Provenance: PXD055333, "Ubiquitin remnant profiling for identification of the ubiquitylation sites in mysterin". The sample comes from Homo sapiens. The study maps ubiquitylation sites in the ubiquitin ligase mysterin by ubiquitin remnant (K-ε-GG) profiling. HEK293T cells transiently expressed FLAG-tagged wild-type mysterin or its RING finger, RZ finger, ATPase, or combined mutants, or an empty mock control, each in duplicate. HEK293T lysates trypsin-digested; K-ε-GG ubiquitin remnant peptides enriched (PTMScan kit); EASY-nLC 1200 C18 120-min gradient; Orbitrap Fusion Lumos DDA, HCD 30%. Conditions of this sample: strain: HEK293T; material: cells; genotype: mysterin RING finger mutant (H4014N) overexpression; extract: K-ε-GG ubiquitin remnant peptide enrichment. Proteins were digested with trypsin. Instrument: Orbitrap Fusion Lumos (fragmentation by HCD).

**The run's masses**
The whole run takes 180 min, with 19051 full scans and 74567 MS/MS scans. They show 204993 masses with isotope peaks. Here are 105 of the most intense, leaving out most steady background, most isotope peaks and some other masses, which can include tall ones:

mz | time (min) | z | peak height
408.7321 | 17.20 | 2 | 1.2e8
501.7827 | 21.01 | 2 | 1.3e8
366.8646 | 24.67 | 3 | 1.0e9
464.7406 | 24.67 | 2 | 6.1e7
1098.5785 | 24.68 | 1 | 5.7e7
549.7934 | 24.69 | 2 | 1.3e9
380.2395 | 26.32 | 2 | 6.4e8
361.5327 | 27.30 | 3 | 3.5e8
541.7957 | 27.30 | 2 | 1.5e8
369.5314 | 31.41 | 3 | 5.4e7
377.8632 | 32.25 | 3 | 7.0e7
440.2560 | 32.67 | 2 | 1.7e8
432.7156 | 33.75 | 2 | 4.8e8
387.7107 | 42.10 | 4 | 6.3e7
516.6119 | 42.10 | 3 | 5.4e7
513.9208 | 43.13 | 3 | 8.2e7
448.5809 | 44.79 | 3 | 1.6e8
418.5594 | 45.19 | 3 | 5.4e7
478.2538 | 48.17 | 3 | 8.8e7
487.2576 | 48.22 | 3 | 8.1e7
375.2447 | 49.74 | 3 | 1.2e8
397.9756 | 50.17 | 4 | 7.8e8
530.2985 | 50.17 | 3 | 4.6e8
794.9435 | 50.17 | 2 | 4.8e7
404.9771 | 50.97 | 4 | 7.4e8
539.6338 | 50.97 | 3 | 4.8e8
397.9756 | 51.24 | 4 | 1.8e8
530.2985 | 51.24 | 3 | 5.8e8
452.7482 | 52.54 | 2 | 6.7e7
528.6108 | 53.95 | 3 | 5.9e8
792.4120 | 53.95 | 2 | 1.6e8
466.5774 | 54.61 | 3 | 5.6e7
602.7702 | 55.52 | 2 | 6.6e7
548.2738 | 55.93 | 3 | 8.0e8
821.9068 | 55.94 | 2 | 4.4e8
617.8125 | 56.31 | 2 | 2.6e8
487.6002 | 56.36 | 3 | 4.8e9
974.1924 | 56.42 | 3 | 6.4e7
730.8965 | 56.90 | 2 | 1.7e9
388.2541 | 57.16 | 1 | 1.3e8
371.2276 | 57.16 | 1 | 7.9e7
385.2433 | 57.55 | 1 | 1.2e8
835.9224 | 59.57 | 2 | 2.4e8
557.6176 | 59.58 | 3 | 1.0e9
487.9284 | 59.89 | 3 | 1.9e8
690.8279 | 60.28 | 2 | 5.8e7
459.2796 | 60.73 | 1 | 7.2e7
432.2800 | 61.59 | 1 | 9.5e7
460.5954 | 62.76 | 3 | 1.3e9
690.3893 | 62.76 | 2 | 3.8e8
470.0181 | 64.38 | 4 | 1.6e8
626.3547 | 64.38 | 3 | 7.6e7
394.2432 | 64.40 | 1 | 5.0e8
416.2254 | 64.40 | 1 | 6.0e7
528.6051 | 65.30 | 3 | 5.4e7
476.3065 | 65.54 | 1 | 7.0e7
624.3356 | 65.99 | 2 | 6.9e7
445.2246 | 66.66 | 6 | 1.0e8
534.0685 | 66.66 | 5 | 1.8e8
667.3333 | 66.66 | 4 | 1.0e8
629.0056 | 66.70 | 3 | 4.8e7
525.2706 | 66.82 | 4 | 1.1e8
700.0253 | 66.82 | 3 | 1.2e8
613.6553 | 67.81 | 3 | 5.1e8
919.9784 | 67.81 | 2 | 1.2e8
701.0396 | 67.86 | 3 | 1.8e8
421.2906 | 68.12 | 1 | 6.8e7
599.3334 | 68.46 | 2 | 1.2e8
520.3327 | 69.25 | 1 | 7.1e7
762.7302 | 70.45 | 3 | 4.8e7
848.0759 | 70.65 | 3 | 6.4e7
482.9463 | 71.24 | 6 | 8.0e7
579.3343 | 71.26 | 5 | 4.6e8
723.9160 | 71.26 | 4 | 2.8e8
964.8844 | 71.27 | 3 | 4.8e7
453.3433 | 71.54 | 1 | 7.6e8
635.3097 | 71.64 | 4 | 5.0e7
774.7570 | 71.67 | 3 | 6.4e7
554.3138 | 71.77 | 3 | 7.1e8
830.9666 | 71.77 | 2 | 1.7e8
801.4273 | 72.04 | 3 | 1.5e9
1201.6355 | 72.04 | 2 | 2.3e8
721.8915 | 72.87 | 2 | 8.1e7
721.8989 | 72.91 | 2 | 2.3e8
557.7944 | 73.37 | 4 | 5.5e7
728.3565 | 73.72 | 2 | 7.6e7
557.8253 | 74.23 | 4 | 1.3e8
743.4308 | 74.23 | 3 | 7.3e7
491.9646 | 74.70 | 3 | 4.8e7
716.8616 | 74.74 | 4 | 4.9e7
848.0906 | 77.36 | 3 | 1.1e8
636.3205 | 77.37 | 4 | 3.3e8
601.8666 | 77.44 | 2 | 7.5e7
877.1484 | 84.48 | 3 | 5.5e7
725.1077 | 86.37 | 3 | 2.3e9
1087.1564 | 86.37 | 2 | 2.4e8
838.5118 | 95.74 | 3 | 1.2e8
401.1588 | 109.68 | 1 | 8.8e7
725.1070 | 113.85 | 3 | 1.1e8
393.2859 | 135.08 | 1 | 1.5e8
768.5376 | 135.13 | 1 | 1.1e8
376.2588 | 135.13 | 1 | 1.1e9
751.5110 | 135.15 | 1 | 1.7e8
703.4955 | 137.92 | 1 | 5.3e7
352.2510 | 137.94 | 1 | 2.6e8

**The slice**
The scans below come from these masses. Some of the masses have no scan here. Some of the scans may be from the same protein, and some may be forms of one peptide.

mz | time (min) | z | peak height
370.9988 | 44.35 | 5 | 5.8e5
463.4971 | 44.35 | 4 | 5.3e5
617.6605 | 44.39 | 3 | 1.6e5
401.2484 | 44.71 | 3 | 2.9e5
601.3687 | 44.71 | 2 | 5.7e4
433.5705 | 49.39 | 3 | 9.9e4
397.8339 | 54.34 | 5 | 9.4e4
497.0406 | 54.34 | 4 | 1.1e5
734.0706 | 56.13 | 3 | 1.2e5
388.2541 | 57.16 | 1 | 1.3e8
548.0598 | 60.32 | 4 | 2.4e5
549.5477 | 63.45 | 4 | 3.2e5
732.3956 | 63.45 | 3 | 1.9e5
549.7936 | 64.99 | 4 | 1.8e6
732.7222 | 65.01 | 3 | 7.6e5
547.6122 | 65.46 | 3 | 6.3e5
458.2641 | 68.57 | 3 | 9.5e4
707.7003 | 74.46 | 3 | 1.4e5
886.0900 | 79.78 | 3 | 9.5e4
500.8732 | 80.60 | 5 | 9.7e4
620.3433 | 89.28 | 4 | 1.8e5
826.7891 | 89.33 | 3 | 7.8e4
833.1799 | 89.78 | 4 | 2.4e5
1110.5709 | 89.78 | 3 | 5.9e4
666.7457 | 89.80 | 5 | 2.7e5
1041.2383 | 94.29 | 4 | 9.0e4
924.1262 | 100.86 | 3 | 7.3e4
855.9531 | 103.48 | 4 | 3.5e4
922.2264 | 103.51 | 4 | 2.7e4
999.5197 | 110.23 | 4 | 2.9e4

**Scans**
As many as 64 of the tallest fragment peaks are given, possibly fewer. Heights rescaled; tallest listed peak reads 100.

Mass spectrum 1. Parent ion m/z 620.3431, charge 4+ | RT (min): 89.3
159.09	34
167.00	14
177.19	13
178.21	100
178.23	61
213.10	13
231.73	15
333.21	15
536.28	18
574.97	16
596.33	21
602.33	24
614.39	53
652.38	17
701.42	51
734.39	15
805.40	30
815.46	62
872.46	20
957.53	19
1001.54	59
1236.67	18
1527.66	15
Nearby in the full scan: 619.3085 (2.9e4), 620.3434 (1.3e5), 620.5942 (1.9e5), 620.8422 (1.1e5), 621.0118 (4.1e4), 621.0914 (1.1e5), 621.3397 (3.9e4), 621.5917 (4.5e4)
Fragment annotation:
y3: 333.21
y6: 614.39
y7: 701.42
y8: 815.46
y9: 1001.54
b10: 1236.67
y12-17^2+: 734.39
imm(W): 159.09
Rank 1: FPLSHLDALK[GG]QIWNSPAISVK
Reliability: 90%

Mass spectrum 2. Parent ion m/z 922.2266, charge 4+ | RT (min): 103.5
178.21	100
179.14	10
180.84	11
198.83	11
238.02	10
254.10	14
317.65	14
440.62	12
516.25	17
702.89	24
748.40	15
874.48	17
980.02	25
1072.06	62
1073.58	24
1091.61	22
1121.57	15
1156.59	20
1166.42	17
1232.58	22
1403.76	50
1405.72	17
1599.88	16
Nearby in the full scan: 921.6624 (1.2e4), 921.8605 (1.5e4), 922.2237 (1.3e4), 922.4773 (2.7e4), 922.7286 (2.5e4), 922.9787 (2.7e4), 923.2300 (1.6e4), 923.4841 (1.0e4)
Fragment annotation:
y12: 1403.76
y14: 1599.88
y17^2+: 980.02
y19^2+: 1072.06
b9: 1232.58
Rank 1: DFC[Carbamidomethyl]K[GG]IPLDELVVPSPDFPVPSPYLLSDKEVR
Reliability: 60%

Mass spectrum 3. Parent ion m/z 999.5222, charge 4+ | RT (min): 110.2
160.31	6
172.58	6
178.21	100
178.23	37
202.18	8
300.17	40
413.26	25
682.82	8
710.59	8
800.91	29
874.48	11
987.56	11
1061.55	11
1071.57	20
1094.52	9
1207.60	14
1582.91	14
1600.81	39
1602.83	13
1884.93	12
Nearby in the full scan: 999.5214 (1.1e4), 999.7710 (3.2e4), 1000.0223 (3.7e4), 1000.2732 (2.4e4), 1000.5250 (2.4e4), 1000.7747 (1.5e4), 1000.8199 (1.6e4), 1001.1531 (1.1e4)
Fragment annotation:
y6: 874.48
y7: 987.56
y13: 1600.81
y13^2+: 800.91
b2: 300.17
b3: 413.26
b13: 1582.91
Rank 1: IWLVPIDFDKLEIPQPDFEVPGADC[Carbamidomethyl]LLSK[GG]EQLR
Reliability: 60%

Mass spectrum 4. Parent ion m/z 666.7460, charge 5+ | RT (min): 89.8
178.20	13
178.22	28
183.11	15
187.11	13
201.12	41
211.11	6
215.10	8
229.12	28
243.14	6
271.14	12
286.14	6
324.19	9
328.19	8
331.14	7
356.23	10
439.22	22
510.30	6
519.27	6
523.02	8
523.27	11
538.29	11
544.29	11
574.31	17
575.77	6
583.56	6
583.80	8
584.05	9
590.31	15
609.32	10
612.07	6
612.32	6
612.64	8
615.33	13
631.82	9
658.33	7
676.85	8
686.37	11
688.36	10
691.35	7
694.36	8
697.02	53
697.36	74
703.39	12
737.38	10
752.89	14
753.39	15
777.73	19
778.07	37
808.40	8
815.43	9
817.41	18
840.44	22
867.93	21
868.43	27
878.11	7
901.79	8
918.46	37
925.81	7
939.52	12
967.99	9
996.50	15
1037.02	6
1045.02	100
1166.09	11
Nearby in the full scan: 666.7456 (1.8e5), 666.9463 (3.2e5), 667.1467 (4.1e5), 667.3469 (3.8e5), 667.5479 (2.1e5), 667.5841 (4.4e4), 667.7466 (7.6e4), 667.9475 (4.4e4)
Fragment annotation:
y4: 519.27
y5: 590.31
y6: 703.39
y7: 840.44
y8: 939.52
y10^2+: 574.31
y11^2+: 631.82
y12^2+: 688.36
y13^2+: 752.89
y14^2+: 817.41
y15^2+: 867.93
y16^2+: 918.46
y16^3+: 612.64
y17^2+: 967.99
y18^2+: 996.50
y19^2+: 1045.02
y19^3+: 697.02
y20^2+: 1166.09
y20^3+: 777.73
y21^3+: 815.43
y23^3+: 878.11
y24^3+: 901.79
b2: 229.12
y6-17: 686.37
y14-18^2+: 808.40
b2-18: 211.11
b3-18: 324.19
b4-18: 439.22
b5-18: 538.29
b6-18: 609.32
b8-18: 737.38
b11-18^2+: 612.32
a2: 201.12
internal DV-28: 187.11
internal DV: 215.10
internal DVA: 286.14
internal VLD: 328.19
internal AAGM: 331.14
internal IK[GG]: 356.23
internal GMIK[GG]: 544.29
y19^3+ M+1: 697.36
y13^2+ M+1: 753.39
y20^3+ M+1: 778.07
y15^2+ M+1: 868.43
Rank 1: EVLDVAAGMIK[GG]PGVTTEEIDHAVHLAC[Carbamidomethyl]IAR
Reliability: 99%

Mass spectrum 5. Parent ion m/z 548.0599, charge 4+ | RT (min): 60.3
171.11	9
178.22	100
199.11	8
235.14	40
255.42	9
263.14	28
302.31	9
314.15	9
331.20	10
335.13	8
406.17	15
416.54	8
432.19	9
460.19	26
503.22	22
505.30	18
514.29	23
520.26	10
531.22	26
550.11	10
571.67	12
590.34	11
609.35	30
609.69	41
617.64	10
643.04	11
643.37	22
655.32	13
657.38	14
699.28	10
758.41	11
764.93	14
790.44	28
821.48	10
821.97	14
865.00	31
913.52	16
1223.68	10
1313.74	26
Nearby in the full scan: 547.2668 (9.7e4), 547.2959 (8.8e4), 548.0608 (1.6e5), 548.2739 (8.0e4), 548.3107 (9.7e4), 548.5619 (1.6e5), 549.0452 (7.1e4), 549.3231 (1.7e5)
Fragment annotation:
y5: 505.30
y8: 790.44
y12: 1313.74
y12^2+: 657.38
y14^2+: 764.93
y15^2+: 821.48
y16^2+: 865.00
y17^2+: 913.52
y17^3+: 609.35
y18^3+: 643.04
b2: 263.14
a2: 235.14
y17^3+ M+1: 609.69
y18^3+ M+1: 643.37
Rank 1: VYTPSISKPLAK[GG]GEVSGLTK
Reliability: 90%

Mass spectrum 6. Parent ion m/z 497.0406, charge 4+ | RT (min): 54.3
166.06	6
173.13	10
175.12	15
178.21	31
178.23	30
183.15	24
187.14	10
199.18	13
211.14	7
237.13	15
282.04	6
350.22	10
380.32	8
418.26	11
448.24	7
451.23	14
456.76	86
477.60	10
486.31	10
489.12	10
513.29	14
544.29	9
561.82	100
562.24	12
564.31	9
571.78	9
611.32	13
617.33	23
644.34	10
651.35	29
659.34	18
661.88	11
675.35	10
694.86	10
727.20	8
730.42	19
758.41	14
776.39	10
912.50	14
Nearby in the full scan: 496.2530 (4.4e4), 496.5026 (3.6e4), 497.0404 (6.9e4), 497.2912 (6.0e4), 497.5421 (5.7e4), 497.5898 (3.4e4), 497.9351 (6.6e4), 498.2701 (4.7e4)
Fragment annotation:
y1: 175.12
y8: 912.50
y8^2+: 456.76
y10^2+: 561.82
y12^2+: 661.88
b2: 237.13
b3: 350.22
y8-17^2+: 448.24
Rank 1: VHLAK[GG]SLPLPSSVNRPR
Reliability: 90%

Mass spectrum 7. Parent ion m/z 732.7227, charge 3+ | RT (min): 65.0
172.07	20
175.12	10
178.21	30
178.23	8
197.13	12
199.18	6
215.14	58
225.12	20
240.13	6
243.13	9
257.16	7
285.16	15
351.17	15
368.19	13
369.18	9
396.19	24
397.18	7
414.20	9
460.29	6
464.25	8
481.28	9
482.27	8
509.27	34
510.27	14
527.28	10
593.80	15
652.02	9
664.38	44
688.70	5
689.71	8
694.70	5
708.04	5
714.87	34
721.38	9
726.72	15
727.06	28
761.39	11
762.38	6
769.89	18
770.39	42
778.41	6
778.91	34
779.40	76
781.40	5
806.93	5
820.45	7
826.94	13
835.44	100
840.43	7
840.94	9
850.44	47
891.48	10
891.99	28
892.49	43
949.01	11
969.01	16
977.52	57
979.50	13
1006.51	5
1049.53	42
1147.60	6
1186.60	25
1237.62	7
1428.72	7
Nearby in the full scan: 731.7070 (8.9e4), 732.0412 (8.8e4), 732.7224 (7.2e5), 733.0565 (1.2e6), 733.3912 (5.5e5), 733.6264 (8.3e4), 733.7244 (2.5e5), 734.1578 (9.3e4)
Fragment annotation:
y1: 175.12
y4: 460.29
y6: 664.38
y7: 779.40
y8: 850.44
y10: 1049.53
y11: 1186.60
y11^2+: 593.80
y12: 1428.72
y12^2+: 714.87
y13^2+: 778.91
y14^2+: 835.44
y15^2+: 891.99
y16^2+: 949.01
y17^2+: 977.52
y17^3+: 652.02
y18^3+: 689.71
b2: 243.13
b4: 414.20
b5: 527.28
y2-17: 257.16
y7-18: 761.39
y7-17: 762.38
y13-18^2+: 769.89
y13-17^2+: 770.39
y14-17^2+: 826.94
y17-17^2+: 969.01
b2-18: 225.12
b4-18: 396.19
b4-17: 397.18
b5-18: 509.27
a2: 215.14
p-18^3+: 726.72
p-17^3+: 727.06
internal GN: 172.07
internal LGN: 285.16
y15^2+ M+1: 892.49
Rank 1: ELGNIIQK[GG]HAQAN[Deamidated]GFSVVR
Reliability: 90%

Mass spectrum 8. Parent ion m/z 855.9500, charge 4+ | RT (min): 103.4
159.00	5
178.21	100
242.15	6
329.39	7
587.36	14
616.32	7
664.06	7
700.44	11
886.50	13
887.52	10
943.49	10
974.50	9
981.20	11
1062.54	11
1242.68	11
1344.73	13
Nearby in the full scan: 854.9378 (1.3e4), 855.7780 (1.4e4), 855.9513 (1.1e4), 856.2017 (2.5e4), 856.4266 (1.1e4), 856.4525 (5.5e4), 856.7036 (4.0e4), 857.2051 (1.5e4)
Fragment annotation:
y4: 587.36
y5: 700.44
y7: 886.50
y11: 1242.68
b11^2+: 616.32
b12: 1344.73
internal ALG: 242.15
Rank 1: IVGNKWEAYLGLLQAEYTEGDALDALGLK[GG]R
Reliability: 60%

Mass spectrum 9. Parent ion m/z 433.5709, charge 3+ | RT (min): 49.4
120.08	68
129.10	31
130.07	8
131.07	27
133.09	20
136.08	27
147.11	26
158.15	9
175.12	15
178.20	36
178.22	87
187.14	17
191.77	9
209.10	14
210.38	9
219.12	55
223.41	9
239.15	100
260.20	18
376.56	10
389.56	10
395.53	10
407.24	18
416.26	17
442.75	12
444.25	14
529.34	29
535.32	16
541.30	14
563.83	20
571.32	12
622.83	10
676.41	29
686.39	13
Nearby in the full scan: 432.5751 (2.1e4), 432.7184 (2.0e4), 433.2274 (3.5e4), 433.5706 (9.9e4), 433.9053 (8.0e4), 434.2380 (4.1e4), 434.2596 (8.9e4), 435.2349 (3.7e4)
Fragment annotation:
y1: 175.12
y3: 416.26
y4: 529.34
y5: 676.41
y6^2+: 407.24
y8^2+: 563.83
imm(F): 120.08
Rank 1: DGK[GG]AHFLQLR
Reliability: 99%

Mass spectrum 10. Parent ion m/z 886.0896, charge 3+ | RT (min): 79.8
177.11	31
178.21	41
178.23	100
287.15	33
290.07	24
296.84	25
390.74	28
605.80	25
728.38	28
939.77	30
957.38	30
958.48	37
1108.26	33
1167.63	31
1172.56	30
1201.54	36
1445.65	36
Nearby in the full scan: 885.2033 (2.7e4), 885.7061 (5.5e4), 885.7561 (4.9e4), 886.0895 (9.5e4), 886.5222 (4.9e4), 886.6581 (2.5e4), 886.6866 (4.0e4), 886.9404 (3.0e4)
Fragment annotation:
y7: 958.48
y9: 1201.54
y11: 1445.65
Rank 1: LEQC[Carbamidomethyl]PLQLNNPFNEYSK[GG]FDGK as its M+1 isotope
Reliability: 40%
Runners-up: LEQC[Carbamidomethyl]PLQLNNPFNEYSKFDGK[GG] as its M+1 isotope 20%

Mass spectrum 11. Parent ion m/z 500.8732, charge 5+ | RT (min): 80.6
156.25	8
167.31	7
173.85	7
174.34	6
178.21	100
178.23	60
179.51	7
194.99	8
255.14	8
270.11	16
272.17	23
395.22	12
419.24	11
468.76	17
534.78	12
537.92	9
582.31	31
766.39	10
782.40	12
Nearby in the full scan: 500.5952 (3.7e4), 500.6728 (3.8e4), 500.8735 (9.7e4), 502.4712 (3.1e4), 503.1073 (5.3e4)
Fragment annotation:
y2: 272.17
y3: 419.24
y4: 582.31
b7^2+: 395.22
b8^2+: 468.76
y2-17: 255.14
internal PGD: 270.11
Rank 1: IGRPVHEFMLK[GG]PGDLLYFPR as its M+1 isotope
Reliability: 90%

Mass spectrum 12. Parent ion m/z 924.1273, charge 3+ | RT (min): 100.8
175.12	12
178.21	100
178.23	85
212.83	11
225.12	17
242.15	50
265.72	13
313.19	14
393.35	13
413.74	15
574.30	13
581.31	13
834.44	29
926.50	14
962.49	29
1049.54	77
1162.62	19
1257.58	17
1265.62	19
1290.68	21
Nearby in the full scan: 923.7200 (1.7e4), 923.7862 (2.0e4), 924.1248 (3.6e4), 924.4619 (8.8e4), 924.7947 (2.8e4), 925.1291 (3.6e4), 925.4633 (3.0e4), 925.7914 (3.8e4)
Fragment annotation:
y1: 175.12
y5: 574.30
y7: 834.44
y8: 962.49
y9: 1049.54
y10: 1162.62
y11: 1290.68
b2: 242.15
b3: 313.19
b2-17: 225.12
Rank 1: IQASTMAFK[GG]QMEQISQFLQAAER
Reliability: 90%

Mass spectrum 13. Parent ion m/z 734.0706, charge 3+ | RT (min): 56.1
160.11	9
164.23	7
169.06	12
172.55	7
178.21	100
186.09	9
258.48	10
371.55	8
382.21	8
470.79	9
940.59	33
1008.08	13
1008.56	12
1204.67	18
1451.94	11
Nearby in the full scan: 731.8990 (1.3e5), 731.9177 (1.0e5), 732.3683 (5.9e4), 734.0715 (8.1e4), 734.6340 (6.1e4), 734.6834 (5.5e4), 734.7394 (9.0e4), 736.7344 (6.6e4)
Fragment annotation:
y9: 940.59
y9^2+: 470.79
y18^2+: 1008.08
b2: 186.09
b4: 382.21
b2-17: 169.06
Rank 1: GQPVSDAK[GG]VYTPSISKPLAK
Reliability: 60%

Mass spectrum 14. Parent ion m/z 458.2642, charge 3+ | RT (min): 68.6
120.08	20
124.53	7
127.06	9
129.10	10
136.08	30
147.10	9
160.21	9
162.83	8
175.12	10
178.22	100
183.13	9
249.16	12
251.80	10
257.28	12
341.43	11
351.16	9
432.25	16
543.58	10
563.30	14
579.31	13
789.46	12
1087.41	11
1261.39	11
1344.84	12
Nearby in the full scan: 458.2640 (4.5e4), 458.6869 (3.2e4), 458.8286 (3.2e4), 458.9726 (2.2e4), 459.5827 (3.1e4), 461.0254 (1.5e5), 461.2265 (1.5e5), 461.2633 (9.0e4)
Fragment annotation:
y1: 175.12
y4: 432.25
y5: 579.31
y7: 789.46
imm(F): 120.08
Rank 1: MPLK[GG]PIFLSGR
Reliability: 85%

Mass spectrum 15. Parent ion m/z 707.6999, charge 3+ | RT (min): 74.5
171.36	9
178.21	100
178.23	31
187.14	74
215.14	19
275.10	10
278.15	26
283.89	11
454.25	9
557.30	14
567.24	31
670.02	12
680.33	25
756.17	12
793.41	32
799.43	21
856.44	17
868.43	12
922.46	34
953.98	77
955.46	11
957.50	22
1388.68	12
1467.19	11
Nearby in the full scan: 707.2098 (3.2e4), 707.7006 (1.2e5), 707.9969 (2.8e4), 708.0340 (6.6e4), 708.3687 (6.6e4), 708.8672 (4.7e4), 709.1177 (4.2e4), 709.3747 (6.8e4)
Fragment annotation:
y2: 278.15
y5: 567.24
y6: 680.33
y7: 793.41
y8: 922.46
y16^2+: 953.98
b2: 215.14
b5: 557.30
b7: 799.43
b8: 856.44
b9: 957.50
a2: 187.14
Rank 1: TLADRLEGTK[GG]ELLSSDMK
Reliability: 99%

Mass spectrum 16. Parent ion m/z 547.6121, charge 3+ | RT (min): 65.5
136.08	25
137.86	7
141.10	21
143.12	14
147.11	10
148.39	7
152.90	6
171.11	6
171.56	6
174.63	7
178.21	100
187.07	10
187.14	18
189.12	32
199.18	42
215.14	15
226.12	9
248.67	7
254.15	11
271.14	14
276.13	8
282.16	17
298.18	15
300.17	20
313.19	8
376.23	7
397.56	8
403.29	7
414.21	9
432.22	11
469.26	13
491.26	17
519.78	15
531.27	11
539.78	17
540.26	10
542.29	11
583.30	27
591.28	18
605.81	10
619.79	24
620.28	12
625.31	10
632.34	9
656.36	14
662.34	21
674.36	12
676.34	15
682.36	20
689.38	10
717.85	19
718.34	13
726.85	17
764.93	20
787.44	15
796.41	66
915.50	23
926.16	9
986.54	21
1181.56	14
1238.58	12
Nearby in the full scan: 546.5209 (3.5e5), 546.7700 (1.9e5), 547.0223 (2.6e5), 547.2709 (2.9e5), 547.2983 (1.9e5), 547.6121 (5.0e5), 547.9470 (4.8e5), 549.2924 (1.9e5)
Fragment annotation: none
Rank 1: no reliable match

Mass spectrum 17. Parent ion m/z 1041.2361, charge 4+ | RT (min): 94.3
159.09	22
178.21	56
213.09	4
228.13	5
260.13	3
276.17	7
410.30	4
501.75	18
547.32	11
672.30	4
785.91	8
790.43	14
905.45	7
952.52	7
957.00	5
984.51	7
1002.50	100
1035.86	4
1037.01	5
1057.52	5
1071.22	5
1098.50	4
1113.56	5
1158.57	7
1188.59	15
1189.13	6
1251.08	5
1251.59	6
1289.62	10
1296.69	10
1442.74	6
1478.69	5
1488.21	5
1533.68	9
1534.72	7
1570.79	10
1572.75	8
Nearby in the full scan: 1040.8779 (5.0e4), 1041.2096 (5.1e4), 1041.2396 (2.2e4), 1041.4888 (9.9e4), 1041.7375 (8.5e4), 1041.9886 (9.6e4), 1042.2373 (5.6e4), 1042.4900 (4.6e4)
Fragment annotation:
y2: 276.17
y5: 547.32
y7: 790.43
y8: 905.45
y9: 1002.50
y9^2+: 501.75
y10: 1188.59
y11: 1289.62
y13: 1533.68
b3: 228.13
b14: 1570.79
b14^2+: 785.91
b22^2+: 1251.08
b26-18^2+: 1478.69
internal PD: 213.09
imm(W): 159.09
Rank 1: AVGVMK[GG]SGHVFTIEPMIC[Carbamidomethyl]EGGWQDETWPDGWTAVTR
Reliability: 90%

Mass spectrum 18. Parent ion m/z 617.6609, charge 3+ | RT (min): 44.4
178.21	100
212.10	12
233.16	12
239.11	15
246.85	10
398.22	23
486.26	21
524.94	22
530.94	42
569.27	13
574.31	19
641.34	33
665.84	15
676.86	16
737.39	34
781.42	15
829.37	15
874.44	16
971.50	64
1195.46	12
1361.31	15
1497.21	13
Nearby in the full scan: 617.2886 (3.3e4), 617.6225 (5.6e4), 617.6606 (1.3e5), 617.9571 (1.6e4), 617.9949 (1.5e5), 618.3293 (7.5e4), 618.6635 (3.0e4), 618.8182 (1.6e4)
Fragment annotation:
y5: 737.39
y6: 874.44
y7: 971.50
y7^2+: 486.26
y10^2+: 641.34
y11^2+: 676.86
y13^3+: 530.94
b3: 398.22
b12-18^2+: 665.84
a2: 233.16
internal HT: 239.11
Rank 1: LFHTAPNVPHYAK[GG]NK
Reliability: 85%
Runners-up: LFHTAPNVPHYAKNK[GG] 5%

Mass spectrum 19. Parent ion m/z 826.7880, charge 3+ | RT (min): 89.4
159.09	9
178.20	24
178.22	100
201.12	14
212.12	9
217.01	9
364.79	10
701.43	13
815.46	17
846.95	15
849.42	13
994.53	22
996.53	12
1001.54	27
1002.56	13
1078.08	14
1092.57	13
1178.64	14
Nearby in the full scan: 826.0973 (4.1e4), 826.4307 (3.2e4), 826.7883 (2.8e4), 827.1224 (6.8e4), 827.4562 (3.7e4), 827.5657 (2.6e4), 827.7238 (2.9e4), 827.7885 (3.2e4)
Same neutral mass as scan 1, in a different charge state and at about the same time. The peaks in common include scan 1's y7, y8 and y9.
Fragment annotation:
y7: 701.43
y8: 815.46
y9: 1001.54
b9: 994.53
imm(W): 159.09
Rank 1: FPLSHLDALK[GG]QIWNSPAISVK
Reliability: 60%

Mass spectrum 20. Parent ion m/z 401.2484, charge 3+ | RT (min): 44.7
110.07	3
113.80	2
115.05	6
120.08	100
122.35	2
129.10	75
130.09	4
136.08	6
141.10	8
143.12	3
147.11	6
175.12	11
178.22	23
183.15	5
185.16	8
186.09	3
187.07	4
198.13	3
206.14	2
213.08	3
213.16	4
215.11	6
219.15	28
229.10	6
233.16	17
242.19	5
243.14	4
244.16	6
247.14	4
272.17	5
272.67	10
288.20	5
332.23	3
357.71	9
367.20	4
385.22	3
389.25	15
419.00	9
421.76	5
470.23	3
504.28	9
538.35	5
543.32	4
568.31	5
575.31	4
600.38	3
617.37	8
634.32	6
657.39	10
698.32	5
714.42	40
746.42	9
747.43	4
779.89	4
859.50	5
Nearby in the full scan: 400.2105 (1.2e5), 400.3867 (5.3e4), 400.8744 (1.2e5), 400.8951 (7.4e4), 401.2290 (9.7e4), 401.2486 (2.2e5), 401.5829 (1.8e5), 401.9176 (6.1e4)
Fragment annotation:
y1: 147.11
y2: 389.25
y3: 504.28
y4: 617.37
y5: 714.42
y5^2+: 357.71
y6^2+: 421.76
b2: 247.14
y1-18: 129.10
y1-17: 130.09
a2: 219.15
internal VI-28: 185.16
internal VI: 213.16
internal IK: 242.19
internal PIDK[GG]: 568.31
imm(F): 120.08
Rank 1: FVIKPIDK[GG]K
Reliability: 99%

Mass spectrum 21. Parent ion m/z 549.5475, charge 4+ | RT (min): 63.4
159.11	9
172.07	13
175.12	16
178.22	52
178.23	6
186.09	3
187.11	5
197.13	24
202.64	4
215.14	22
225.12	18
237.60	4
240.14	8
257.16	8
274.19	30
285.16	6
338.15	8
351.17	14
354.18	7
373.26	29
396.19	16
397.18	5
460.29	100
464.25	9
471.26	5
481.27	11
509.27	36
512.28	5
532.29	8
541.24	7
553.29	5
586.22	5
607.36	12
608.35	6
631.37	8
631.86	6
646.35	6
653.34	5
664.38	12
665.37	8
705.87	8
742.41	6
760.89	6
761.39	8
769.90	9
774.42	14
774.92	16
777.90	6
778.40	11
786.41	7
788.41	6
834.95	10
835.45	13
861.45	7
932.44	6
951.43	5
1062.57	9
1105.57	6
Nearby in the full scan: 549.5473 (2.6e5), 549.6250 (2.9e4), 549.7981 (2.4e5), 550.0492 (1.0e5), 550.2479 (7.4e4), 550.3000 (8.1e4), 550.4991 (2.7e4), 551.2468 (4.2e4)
Against scan 7, the neutral mass is about 0.99 Da lighter. Recurring here: that scan's y1, y4 and y6. Moved by the same mass, divided by the ion's charge: scan 7's y13^2+ to 778.40, y14^2+ to 834.95.
Fragment annotation:
y1: 175.12
y2: 274.19
y3: 373.26
y4: 460.29
y5: 607.36
y6: 664.38
y13^2+: 778.40
y14^2+: 834.95
y2-17: 257.16
y7-17: 761.39
y12-17^2+: 705.87
y13-17^2+: 769.90
b2-18: 225.12
b4-18: 396.19
b5-18: 509.27
b14-17^2+: 786.41
a2: 215.14
internal SV-28: 159.11
internal GN: 172.07
internal AN: 186.09
internal SV: 187.11
internal LGN: 285.16
y14^2+ M+1: 835.45
Rank 1: ELGNIIQK[GG]HAQANGFSVVR
Reliability: 90%

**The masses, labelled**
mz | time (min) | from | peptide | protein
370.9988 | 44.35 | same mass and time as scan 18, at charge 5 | LFHTAPNVPHYAK[GG]NK (site uncertain) | METAP1
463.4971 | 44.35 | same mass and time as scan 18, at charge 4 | LFHTAPNVPHYAK[GG]NK (site uncertain) | METAP1
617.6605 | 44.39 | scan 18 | LFHTAPNVPHYAK[GG]NK (site uncertain) | METAP1
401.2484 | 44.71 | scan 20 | FVIKPIDK[GG]K | MSN (or a close relative)
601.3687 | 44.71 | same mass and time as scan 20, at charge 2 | FVIKPIDK[GG]K | MSN (or a close relative)
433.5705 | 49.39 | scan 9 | DGK[GG]AHFLQLR | RIOX2
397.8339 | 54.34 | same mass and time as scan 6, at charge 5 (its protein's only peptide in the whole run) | VHLAK[GG]SLPLPSSVNRPR | CENPM (rests on one peptide)
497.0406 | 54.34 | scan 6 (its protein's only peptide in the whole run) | VHLAK[GG]SLPLPSSVNRPR | CENPM (rests on one peptide)
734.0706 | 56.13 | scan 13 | GQPVSDAK[GG]VYTPSISKPLAK (uncertain) | CDKAL1, if the peptide is right
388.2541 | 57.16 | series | likely an ethoxylated polymer, in a series 44.026 Da apart in neutral mass | -
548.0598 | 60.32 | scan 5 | VYTPSISKPLAK[GG]GEVSGLTK | CDKAL1
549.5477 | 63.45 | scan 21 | ELGNIIQK[GG]HAQANGFSVVR | METAP1
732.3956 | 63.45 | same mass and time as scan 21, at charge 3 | ELGNIIQK[GG]HAQANGFSVVR | METAP1
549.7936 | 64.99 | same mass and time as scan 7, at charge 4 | ELGNIIQK[GG]HAQAN[Deamidated]GFSVVR | METAP1
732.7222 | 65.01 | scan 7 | ELGNIIQK[GG]HAQAN[Deamidated]GFSVVR | METAP1
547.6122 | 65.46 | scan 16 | not assigned | -
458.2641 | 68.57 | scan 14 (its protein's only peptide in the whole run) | MPLK[GG]PIFLSGR | ARFGEF3 (rests on one peptide)
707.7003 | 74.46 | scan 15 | TLADRLEGTK[GG]ELLSSDMK | RIOX2
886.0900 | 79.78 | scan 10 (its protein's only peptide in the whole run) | LEQC[Carbamidomethyl]PLQLNNPFNEYSK[GG]FDGK as its M+1 isotope (only a guess) | MAPKAP1, if the peptide is right (rests on one peptide)
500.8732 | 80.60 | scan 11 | IGRPVHEFMLK[GG]PGDLLYFPR as its M+1 isotope | RIOX2
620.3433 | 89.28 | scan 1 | FPLSHLDALK[GG]QIWNSPAISVK | RIOX2
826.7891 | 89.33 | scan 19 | FPLSHLDALK[GG]QIWNSPAISVK (uncertain) | RIOX2, if the peptide is right
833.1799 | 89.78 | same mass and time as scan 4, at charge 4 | EVLDVAAGMIK[GG]PGVTTEEIDHAVHLAC[Carbamidomethyl]IAR | METAP1
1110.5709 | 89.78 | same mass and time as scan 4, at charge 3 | EVLDVAAGMIK[GG]PGVTTEEIDHAVHLAC[Carbamidomethyl]IAR | METAP1
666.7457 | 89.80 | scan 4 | EVLDVAAGMIK[GG]PGVTTEEIDHAVHLAC[Carbamidomethyl]IAR | METAP1
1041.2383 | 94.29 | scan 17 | AVGVMK[GG]SGHVFTIEPMIC[Carbamidomethyl]EGGWQDETWPDGWTAVTR | METAP1
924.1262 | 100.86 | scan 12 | IQASTMAFK[GG]QMEQISQFLQAAER | TAGLN2
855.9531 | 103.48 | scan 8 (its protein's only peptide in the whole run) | IVGNKWEAYLGLLQAEYTEGDALDALGLK[GG]R (uncertain) | POLR2L, if the peptide is right (rests on one peptide)
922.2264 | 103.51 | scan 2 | DFC[Carbamidomethyl]K[GG]IPLDELVVPSPDFPVPSPYLLSDKEVR (uncertain) | BEND3, if the peptide is right
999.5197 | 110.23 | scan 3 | IWLVPIDFDKLEIPQPDFEVPGADC[Carbamidomethyl]LLSK[GG]EQLR (uncertain) | BEND3, if the peptide is right

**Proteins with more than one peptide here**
- Scans 1, 9, 11 and 15: 4 peptides of Ribosomal oxygenase 2 (RIOX2, Q8IUF8). These scans cover residues 116-125, 217-236, 314-331 and 419-439 of its 465 residues. Scan 19 may belong here too.
- Scans 4, 7, 17, 18 and 21: 4 peptides of Methionine aminopeptidase 1 (METAP1, P53582). These scans cover residues 148-177, 271-289 and 299-349 of its 386 residues.